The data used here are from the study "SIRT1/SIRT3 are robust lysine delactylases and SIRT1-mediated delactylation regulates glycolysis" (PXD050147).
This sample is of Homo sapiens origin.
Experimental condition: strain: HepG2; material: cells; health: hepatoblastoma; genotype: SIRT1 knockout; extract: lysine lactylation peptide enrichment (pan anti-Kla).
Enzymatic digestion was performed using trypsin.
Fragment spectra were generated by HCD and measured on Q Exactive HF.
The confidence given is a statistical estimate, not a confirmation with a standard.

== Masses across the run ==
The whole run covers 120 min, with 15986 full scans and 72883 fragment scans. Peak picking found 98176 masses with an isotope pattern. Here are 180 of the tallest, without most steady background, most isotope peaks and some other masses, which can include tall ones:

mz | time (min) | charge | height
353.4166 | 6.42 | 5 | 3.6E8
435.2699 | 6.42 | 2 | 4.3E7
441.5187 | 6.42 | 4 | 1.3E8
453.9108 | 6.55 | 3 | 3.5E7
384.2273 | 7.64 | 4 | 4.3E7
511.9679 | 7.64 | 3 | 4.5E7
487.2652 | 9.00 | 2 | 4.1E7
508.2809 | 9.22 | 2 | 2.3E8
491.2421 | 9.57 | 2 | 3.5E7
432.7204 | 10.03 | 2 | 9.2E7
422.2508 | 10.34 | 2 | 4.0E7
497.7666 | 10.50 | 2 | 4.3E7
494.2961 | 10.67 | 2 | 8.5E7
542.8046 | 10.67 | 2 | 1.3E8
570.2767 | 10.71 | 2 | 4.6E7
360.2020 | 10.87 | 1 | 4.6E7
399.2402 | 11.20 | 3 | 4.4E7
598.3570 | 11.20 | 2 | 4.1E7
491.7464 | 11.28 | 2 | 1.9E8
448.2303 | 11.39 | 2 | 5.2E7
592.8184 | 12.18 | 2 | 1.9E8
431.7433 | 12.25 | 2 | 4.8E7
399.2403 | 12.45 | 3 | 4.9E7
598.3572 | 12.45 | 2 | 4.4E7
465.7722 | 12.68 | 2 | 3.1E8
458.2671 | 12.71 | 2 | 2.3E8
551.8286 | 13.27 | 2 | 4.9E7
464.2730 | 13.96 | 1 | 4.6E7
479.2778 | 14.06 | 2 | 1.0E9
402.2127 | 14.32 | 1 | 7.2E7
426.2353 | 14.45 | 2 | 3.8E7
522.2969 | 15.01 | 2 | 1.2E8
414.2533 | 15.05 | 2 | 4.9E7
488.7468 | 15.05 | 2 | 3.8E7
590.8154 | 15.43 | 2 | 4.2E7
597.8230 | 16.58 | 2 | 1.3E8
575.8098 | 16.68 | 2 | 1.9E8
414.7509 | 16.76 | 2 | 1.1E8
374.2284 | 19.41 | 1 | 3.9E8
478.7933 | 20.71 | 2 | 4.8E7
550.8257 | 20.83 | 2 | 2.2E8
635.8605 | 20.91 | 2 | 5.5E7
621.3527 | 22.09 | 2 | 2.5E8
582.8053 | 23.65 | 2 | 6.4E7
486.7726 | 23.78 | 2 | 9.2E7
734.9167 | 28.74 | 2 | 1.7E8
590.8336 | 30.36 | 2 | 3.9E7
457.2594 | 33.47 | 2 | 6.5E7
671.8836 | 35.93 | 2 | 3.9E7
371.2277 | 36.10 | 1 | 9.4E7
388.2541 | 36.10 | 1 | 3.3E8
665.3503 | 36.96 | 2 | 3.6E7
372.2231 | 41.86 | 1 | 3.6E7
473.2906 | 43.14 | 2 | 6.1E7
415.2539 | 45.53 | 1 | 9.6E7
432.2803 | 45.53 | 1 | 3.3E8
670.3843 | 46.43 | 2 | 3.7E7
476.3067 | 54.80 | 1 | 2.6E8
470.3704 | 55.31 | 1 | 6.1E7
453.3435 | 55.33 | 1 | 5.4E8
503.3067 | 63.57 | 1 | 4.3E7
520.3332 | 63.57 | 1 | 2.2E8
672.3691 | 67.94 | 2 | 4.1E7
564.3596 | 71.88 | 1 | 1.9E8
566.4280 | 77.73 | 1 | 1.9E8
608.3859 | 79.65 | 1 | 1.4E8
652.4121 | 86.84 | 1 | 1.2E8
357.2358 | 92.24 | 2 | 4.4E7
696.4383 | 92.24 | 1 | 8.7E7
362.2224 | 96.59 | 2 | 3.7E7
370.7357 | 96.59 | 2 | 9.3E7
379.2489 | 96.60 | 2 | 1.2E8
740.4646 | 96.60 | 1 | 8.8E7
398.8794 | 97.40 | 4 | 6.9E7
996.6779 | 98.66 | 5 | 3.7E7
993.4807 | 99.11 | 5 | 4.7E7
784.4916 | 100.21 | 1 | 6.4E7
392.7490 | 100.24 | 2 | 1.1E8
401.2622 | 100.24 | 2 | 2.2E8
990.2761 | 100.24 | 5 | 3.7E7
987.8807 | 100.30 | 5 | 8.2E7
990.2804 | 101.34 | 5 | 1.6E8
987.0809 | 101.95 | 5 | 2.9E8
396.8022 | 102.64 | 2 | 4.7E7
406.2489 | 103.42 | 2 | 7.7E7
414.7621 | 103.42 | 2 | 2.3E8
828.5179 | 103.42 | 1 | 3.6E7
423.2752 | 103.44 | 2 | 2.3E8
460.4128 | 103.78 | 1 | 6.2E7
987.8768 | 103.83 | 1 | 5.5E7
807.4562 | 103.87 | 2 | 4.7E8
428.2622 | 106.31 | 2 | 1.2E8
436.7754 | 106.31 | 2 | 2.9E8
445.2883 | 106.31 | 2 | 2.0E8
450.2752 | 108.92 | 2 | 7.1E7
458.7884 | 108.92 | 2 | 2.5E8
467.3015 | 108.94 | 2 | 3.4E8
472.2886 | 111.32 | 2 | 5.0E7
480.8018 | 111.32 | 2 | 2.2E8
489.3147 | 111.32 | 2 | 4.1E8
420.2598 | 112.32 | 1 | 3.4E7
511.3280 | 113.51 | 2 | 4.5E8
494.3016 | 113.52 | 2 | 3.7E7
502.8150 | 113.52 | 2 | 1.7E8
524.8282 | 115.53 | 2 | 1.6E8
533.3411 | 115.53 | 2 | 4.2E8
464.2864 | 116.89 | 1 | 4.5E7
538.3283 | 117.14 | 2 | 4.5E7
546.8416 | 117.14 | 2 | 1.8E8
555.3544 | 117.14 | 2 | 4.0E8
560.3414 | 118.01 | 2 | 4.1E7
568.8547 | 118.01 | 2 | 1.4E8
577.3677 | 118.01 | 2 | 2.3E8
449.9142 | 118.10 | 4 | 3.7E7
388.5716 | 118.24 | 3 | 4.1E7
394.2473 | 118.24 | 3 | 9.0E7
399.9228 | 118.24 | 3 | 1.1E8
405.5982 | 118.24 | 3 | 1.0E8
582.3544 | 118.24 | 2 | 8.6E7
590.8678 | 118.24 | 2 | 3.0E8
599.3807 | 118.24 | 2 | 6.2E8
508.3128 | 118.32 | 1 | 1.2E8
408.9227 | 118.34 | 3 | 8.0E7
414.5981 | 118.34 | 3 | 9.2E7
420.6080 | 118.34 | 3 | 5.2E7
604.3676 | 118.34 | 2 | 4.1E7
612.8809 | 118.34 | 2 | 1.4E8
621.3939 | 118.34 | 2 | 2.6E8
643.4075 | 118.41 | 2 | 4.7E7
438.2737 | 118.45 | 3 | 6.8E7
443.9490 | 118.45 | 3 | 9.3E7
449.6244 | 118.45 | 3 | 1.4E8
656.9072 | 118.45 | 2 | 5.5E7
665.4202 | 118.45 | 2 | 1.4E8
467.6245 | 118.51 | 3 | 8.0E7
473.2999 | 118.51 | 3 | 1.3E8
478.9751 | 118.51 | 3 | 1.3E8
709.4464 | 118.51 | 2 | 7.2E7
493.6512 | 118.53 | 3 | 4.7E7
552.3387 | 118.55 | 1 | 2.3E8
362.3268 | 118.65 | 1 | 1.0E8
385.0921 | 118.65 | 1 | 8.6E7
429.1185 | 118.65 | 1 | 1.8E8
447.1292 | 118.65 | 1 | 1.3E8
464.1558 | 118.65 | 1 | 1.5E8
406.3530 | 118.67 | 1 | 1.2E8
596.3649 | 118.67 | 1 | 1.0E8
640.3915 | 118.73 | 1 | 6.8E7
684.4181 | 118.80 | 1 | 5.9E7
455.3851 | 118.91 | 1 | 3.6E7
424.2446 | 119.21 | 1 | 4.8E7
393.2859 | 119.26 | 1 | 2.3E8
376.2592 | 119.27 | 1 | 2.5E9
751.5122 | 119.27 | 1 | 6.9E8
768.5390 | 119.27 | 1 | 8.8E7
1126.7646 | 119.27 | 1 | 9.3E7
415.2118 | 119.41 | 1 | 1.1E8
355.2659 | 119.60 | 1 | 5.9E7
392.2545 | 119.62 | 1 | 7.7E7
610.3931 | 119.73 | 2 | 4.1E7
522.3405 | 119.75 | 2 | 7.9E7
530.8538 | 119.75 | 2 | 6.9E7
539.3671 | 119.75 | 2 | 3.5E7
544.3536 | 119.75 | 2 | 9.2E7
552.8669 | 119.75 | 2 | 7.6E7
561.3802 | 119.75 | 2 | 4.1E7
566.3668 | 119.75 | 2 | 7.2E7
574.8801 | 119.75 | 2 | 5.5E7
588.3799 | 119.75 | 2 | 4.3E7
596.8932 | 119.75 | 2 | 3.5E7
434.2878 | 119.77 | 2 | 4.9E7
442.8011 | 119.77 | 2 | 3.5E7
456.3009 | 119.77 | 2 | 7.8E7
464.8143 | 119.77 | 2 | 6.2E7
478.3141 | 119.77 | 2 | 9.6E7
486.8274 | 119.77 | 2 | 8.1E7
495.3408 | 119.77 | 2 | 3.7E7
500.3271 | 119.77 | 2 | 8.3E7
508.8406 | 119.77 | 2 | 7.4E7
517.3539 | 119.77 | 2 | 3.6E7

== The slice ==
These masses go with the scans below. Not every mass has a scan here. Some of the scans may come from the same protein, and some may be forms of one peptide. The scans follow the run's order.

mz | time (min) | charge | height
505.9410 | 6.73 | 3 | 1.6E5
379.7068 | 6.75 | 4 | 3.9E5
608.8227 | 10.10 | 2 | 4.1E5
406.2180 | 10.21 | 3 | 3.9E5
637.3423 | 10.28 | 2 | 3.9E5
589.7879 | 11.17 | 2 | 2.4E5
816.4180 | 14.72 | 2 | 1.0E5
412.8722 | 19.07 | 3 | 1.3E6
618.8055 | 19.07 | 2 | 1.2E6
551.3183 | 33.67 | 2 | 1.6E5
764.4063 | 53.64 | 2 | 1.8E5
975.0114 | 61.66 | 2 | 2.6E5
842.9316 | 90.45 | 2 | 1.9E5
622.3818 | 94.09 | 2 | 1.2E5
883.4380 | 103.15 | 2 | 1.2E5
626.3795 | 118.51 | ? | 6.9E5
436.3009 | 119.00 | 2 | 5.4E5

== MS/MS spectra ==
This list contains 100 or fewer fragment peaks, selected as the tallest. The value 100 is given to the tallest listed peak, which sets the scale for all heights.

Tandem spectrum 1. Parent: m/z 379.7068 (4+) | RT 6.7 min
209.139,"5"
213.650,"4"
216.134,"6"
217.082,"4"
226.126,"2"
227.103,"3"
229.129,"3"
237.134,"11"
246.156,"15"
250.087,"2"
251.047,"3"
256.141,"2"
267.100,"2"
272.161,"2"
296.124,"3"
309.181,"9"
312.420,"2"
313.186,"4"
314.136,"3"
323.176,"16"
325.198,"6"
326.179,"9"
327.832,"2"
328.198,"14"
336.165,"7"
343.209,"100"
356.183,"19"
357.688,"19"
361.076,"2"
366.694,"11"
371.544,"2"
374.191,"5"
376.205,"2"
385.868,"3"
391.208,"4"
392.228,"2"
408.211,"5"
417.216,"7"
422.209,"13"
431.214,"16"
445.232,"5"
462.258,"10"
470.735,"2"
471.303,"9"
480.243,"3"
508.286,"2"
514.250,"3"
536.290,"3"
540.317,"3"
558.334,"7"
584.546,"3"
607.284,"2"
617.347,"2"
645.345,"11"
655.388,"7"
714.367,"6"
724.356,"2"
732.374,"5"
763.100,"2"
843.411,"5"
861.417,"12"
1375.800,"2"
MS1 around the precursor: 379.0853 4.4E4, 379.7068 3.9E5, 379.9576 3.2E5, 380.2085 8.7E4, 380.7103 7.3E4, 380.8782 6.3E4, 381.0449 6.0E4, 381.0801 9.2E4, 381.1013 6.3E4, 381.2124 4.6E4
Suggested sequence: HVHAK[+72.0211]SEPSKPAR
Match confidence: 90%
Labelled peaks:
  246.16 y2
  343.21 y3
  471.30 y4
  558.33 y5
  655.39 y6
  328.20 y6^2
  536.29 y9^2
  237.13 b2
  374.19 b3
  445.23 b4
  645.35 b5
  323.18 b5^2
  732.37 b6
  366.69 b6^2
  861.42 b7
  431.21 b7^2
  229.13 y2-NH3
  325.20 y3-H2O
  326.18 y3-NH3
  540.32 y5-H2O
  356.18 b3-H2O
  714.37 b6-H2O
  357.69 b6-H2O^2
  843.41 b7-H2O
  422.21 b7-H2O^2
  470.74 b8-H2O^2
  514.25 b9-H2O^2
  209.14 a2
  617.35 a5
  216.13 SK internal
  217.08 SE internal
  227.10 EP internal
  272.16 AK[+72.0211] internal
  296.12 SEP-H2O internal
  313.19 PSK internal
  314.14 SEP internal
  508.29 VHAK[+72.0211] internal

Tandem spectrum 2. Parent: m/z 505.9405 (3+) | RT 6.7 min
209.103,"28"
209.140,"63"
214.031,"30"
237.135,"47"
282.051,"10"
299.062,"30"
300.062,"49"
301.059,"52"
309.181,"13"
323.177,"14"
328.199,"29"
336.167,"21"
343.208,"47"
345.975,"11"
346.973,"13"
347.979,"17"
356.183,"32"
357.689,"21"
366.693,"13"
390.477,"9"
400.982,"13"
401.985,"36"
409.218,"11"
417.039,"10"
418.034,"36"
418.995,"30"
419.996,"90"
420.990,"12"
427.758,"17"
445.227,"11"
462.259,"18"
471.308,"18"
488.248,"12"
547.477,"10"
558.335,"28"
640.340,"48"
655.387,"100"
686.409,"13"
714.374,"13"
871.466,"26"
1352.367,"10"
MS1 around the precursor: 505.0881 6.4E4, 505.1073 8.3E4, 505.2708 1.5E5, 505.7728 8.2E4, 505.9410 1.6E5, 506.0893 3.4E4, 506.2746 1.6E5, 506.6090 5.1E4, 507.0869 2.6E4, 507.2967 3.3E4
The same neutral mass as scan 1, at another charge and at about the same time. The peaks in common include scan 1's b4, b5^2, b6^2, y3, y4, y5, y6 and y6^2.
Suggested sequence: HVHAK[+72.0211]SEPSKPAR
Match confidence: 90%
Labelled peaks:
  343.21 y3
  471.31 y4
  558.34 y5
  655.39 y6
  328.20 y6^2
  871.47 y8
  640.34 y11^2
  237.14 b2
  445.23 b4
  323.18 b5^2
  366.69 b6^2
  356.18 b3-H2O
  714.37 b6-H2O
  357.69 b6-H2O^2
  209.14 a2
  209.10 HA internal
  409.22 HAK[+72.0211] internal

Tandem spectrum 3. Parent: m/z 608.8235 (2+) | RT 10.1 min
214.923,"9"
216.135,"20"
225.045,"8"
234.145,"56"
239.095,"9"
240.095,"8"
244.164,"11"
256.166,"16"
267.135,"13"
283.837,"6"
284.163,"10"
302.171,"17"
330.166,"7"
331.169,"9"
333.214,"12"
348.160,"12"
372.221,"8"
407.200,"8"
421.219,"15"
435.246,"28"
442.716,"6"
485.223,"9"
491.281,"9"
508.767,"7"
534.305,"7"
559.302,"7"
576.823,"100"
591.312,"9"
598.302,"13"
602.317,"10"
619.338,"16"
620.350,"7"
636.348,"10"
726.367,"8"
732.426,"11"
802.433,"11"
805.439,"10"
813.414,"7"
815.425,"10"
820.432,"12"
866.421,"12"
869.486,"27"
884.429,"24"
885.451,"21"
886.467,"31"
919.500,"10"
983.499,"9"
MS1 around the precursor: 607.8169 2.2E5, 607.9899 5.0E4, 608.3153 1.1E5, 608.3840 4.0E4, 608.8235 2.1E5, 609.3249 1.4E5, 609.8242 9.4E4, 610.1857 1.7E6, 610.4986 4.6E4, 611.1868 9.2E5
Suggested sequence: K[+72.0211]M[+15.9949]HIQSAVSK
Match confidence: 90%
Labelled peaks:
  234.15 y2
  333.21 y3
  491.28 y5
  619.34 y6
  732.43 y7
  869.49 y8
  435.25 y8^2
  508.77 y9^2
  348.16 b2
  485.22 b3
  598.30 b4
  726.37 b5
  407.20 b6^2
  884.43 b7
  442.72 b7^2
  983.50 b8
  216.14 y2-H2O
  602.32 y6-NH3
  284.16 b2-CH4SO
  421.22 b3-CH4SO
  534.31 b4-CH4SO
  820.43 b7-CH4SO
  866.42 b7-H2O
  919.50 b8-CH4SO
  576.82 parent-CH4SO^2

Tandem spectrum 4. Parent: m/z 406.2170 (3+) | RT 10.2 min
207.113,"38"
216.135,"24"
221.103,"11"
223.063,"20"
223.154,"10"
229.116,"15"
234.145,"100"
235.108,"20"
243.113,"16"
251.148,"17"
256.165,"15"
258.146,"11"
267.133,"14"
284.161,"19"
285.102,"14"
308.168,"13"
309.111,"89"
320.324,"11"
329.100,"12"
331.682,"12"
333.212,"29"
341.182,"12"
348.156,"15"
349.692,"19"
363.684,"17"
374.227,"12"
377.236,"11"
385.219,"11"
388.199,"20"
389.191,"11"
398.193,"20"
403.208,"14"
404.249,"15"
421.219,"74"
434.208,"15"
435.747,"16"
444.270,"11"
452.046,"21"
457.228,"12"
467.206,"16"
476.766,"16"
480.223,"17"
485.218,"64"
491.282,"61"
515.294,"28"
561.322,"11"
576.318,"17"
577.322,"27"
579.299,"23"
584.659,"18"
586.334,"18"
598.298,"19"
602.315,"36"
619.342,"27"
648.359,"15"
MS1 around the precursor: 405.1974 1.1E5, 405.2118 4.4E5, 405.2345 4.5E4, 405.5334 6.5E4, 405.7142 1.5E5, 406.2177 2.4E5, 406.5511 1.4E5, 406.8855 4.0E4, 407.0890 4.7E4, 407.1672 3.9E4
Same neutral mass as scan 3, in a different charge state and at about the same time. The peaks in common include that scan's b2, b3, b4, y2, y3, y5 and y6.
Suggested sequence: K[+72.0211]M[+15.9949]HIQSAVSK
Match confidence: 90%
Labelled peaks:
  234.15 y2
  333.21 y3
  404.25 y4
  491.28 y5
  619.34 y6
  348.16 b2
  485.22 b3
  243.11 b3^2
  598.30 b4
  363.68 b5^2
  216.14 y2-H2O
  602.32 y6-NH3
  284.16 b2-CH4SO
  421.22 b3-CH4SO
  467.21 b3-H2O
  398.19 b6-H2O^2
  434.21 b7-NH3^2
  457.23 a3
  258.15 SAV internal

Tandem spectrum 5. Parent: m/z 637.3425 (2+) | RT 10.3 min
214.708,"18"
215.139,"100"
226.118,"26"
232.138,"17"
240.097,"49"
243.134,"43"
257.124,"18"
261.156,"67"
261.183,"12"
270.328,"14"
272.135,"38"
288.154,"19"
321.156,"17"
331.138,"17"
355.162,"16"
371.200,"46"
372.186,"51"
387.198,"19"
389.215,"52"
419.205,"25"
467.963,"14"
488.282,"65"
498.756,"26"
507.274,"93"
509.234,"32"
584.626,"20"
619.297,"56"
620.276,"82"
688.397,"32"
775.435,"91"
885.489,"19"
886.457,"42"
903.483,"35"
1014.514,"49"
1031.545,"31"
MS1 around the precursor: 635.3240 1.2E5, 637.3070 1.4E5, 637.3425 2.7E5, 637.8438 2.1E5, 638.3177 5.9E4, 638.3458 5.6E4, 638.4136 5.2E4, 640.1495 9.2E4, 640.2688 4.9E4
Suggested sequence: LEQQSK[+72.0211]VQNK
Match confidence: 75%
Labelled peaks:
  261.16 y2
  389.22 y3
  488.28 y4
  688.40 y5
  775.44 y6
  903.48 y7
  1031.55 y8
  243.13 b2
  507.27 b8^2
  372.19 y3-NH3
  885.49 y7-H2O
  886.46 y7-NH3
  1014.51 y8-NH3
  498.76 b8-NH3^2
  215.14 a2
  257.12 QQ internal
  288.15 SK[+72.0211] internal

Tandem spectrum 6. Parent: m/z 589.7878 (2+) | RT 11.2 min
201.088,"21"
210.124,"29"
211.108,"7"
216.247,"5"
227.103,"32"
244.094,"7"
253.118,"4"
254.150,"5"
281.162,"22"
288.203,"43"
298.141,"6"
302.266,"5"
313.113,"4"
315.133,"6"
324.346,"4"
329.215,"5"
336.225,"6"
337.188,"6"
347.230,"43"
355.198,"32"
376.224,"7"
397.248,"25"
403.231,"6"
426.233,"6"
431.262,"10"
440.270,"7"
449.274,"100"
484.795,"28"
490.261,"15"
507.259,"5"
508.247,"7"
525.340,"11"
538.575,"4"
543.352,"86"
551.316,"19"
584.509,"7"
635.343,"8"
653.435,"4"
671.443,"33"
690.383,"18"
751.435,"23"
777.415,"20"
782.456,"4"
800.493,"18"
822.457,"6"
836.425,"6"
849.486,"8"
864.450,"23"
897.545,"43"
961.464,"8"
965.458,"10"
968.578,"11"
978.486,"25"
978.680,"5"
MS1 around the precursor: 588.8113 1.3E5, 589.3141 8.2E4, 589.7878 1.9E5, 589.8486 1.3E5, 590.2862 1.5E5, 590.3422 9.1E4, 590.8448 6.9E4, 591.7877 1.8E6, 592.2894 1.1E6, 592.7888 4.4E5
Suggested sequence: AENSSK[+72.0211]SDLR
Match confidence: 75%
Labelled peaks:
  288.20 y2
  403.23 y3
  490.26 y4
  690.38 y5
  777.42 y6
  864.45 y7
  978.49 y8
  201.09 b2
  315.13 b3
  961.46 y8-NH3

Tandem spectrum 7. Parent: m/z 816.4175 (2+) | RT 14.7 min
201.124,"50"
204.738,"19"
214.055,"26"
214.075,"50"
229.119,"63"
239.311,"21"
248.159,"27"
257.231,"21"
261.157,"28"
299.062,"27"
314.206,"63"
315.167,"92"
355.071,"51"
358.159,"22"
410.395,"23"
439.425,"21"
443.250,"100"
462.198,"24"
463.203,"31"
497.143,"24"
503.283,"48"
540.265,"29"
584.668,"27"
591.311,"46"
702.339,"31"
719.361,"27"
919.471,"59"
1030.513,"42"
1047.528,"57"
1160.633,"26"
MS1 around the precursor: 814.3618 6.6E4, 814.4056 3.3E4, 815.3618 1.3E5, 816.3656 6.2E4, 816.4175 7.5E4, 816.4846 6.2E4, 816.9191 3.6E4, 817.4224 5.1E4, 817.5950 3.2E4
Suggested sequence: VEENIQK[+72.0211]QSQQTK
Match confidence: 90%
Labelled peaks:
  248.16 y2
  591.31 y5
  719.36 y6
  919.47 y7
  1047.53 y8
  1160.63 y9
  229.12 b2
  358.16 b3
  702.34 y6-NH3
  1030.51 y8-NH3
  201.12 a2

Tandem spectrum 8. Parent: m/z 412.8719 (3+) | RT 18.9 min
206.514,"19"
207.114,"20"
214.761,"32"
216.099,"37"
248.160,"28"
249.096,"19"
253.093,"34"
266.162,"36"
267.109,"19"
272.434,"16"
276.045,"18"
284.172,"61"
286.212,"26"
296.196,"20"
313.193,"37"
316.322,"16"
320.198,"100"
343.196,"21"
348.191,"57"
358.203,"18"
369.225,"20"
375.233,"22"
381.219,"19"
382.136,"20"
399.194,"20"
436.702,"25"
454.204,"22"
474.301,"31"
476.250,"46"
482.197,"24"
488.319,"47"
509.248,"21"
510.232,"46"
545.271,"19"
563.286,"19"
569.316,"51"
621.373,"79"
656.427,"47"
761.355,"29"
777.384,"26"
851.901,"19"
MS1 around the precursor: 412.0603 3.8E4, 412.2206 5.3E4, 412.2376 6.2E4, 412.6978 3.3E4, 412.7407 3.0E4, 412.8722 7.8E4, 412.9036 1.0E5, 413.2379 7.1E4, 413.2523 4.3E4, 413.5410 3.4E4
Suggested sequence: K[+72.0211]FQSFQDHK
Match confidence: 90%
Labelled peaks:
  284.17 y2
  399.19 y3
  761.36 y6
  348.19 b2
  476.25 b3
  563.29 b4
  266.16 y2-H2O
  509.25 y4-H2O
  510.23 y4-NH3
  436.70 y7-NH3^2
  545.27 b4-H2O
  320.20 a2

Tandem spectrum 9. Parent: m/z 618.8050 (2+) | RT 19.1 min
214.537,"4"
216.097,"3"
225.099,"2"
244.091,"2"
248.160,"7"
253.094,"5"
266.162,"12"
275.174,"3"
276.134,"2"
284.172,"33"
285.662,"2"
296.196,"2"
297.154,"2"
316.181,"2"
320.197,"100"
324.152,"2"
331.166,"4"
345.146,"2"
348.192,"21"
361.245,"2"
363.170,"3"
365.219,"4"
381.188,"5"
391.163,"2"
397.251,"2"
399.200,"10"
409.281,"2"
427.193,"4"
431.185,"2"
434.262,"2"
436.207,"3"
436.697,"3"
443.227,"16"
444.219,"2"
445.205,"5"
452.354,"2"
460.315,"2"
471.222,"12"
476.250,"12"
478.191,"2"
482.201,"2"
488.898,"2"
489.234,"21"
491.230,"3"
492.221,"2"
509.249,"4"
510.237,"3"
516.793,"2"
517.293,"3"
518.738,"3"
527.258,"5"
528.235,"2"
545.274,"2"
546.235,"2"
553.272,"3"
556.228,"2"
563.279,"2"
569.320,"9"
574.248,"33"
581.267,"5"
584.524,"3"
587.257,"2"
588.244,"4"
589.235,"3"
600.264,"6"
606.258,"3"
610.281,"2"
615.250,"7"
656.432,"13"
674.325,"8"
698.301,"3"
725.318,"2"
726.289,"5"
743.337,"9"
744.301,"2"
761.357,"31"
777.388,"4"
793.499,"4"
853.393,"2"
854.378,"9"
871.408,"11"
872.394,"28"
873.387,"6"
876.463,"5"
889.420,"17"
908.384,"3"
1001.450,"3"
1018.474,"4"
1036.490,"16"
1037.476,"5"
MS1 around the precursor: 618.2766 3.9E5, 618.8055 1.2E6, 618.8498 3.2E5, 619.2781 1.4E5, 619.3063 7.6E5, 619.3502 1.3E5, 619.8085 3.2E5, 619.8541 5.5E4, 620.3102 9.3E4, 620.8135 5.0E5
Same neutral mass as scan 8, at another charge and at about the same time. Shared peaks include scan 8's b2, b3, b4, y2, y3 and y6.
Suggested sequence: K[+72.0211]FQSFQDHK
Match confidence: 90%
Labelled peaks:
  284.17 y2
  399.20 y3
  527.26 y4
  674.33 y5
  761.36 y6
  381.19 y6^2
  889.42 y7
  445.21 y7^2
  1036.49 y8
  518.74 y8^2
  348.19 b2
  476.25 b3
  563.28 b4
  266.16 y2-H2O
  509.25 y4-H2O
  510.24 y4-NH3
  743.34 y6-H2O
  871.41 y7-H2O
  872.39 y7-NH3
  436.21 y7-H2O^2
  436.70 y7-NH3^2
  1018.47 y8-H2O
  331.17 b2-NH3
  545.27 b4-H2O
  320.20 a2
  610.28 parent-NH3^2
  216.10 QS internal
  225.10 DH-CO internal
  244.09 QD internal
  253.09 DH internal
  276.13 FQ internal
  391.16 FQD internal
  478.19 SFQD internal

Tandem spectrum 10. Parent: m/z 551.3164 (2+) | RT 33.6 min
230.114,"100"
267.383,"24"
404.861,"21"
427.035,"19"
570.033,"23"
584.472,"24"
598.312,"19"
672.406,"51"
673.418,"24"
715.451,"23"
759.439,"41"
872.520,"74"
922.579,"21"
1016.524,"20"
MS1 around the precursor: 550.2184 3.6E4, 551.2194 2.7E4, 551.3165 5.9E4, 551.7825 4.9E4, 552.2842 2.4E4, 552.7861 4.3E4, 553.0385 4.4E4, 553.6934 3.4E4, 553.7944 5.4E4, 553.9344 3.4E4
Suggested sequence: TQLSPSIK[+72.0211]R
Match confidence: 40%
Labelled peaks:
  672.41 y5
  759.44 y6
  872.52 y7
  230.11 b2

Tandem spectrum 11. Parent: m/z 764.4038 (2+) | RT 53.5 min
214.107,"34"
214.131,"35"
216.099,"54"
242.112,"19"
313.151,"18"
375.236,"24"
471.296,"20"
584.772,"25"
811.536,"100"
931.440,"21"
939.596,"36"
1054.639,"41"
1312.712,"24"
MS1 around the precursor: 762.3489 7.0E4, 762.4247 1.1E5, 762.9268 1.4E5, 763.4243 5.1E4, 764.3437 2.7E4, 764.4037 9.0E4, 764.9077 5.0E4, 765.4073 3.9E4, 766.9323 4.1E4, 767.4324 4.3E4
Suggested sequence: SQEEDQPIIIK[+72.0211]R
Match confidence: 35%
Labelled peaks:
  375.24 y2
  811.54 y6
  939.60 y7
  1054.64 y8
  1312.71 y10
  216.10 b2
  471.30 y3-NH3

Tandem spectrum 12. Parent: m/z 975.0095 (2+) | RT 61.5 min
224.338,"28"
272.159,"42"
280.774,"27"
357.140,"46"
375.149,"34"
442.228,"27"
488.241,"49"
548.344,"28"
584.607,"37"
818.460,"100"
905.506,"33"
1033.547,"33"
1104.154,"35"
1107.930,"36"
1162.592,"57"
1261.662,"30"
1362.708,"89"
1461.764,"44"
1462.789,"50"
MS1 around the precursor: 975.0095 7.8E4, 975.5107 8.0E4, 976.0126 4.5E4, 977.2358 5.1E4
Suggested sequence: TDTGIVTVEQSPSSSK[+72.0211]LK
Match confidence: 35%
Labelled peaks:
  818.46 y7
  1033.55 y9
  1162.59 y10
  1261.66 y11
  1362.71 y12
  1461.76 y13
  375.15 b4
  488.24 b5
  357.14 b4-H2O
  272.16 TGI internal

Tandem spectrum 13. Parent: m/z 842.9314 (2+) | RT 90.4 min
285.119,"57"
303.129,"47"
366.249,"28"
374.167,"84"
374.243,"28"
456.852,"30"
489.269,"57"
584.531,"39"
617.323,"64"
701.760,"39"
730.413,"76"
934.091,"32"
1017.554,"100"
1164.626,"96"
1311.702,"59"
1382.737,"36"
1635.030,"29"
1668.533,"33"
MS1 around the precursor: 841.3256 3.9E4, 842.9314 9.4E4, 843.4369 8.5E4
Suggested sequence: SSQAFFSK[+72.0211]LQDQVK
Match confidence: 75%
Labelled peaks:
  374.24 y3
  489.27 y4
  617.32 y5
  730.41 y6
  1017.55 y8
  1164.63 y9
  1311.70 y10
  1382.74 y11
  303.13 b3
  374.17 b4
  285.12 b3-H2O

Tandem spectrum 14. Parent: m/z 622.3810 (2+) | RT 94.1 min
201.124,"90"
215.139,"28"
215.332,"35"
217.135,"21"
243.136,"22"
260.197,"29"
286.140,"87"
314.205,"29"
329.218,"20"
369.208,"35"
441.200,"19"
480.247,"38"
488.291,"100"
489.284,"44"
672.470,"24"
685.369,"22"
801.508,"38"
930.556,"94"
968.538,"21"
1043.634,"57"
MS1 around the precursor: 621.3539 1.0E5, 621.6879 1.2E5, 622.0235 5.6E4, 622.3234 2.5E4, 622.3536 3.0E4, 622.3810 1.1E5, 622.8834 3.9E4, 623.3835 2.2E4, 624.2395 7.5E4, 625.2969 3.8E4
Suggested sequence: SLLEEK[+72.0211]LVLK
Match confidence: 90%
Labelled peaks:
  260.20 y2
  672.47 y5
  801.51 y6
  930.56 y7
  1043.63 y8
  201.12 b2
  314.21 b3
  215.14 LE-CO internal
  243.14 LE internal

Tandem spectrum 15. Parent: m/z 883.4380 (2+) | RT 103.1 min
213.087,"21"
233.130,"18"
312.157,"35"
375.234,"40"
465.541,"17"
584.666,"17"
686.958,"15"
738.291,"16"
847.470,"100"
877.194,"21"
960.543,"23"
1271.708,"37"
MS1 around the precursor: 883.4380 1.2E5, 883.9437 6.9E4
Suggested sequence: ESYDPDVIPLFDK[+72.0211]R
Match confidence: 40%
Labelled peaks:
  375.23 y2
  847.47 y6
  960.54 y7
  1271.71 y10
  213.09 DP internal
  312.16 PDV internal

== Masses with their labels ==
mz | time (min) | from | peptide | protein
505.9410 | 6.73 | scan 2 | HVHAK[+72.0211]SEPSKPAR | BOD1L1
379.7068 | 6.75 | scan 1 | HVHAK[+72.0211]SEPSKPAR | BOD1L1
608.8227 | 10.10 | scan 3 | K[+72.0211]M[+15.9949]HIQSAVSK | BOD1L1
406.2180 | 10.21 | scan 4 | K[+72.0211]M[+15.9949]HIQSAVSK | BOD1L1
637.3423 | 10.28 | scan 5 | LEQQSK[+72.0211]VQNK (uncertain) | MPHOSPH10, if the peptide is right
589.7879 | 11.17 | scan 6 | AENSSK[+72.0211]SDLR (uncertain) | MPHOSPH10, if the peptide is right
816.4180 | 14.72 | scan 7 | VEENIQK[+72.0211]QSQQTK | BOD1L1
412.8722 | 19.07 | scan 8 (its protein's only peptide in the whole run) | K[+72.0211]FQSFQDHK | FRG1 (rests on one peptide)
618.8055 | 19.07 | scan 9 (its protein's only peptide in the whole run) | K[+72.0211]FQSFQDHK | FRG1 (rests on one peptide)
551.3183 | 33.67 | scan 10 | TQLSPSIK[+72.0211]R (only a guess) | BOD1L1, if the peptide is right
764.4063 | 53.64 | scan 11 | SQEEDQPIIIK[+72.0211]R (only a guess) | BOD1L1, if the peptide is right
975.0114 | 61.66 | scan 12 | TDTGIVTVEQSPSSSK[+72.0211]LK (only a guess) | BOD1L1, if the peptide is right
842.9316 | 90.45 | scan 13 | SSQAFFSK[+72.0211]LQDQVK (uncertain) | MPHOSPH10, if the peptide is right
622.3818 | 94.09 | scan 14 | SLLEEK[+72.0211]LVLK | BOD1L1
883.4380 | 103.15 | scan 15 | ESYDPDVIPLFDK[+72.0211]R (only a guess) | BOD1L1, if the peptide is right
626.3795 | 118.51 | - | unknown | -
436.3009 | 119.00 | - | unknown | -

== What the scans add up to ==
- Scans 1, 2, 3, 4, 7 and 14: 4 peptides of Biorientation of chromosomes in cell division protein 1-like 1 (BOD1L1, Q8NFC6). These scans cover residues 620-632, 768-780, 902-911 and 1206-1215 of its 3051 residues. Scans 10, 11, 12 and 15 may belong here too.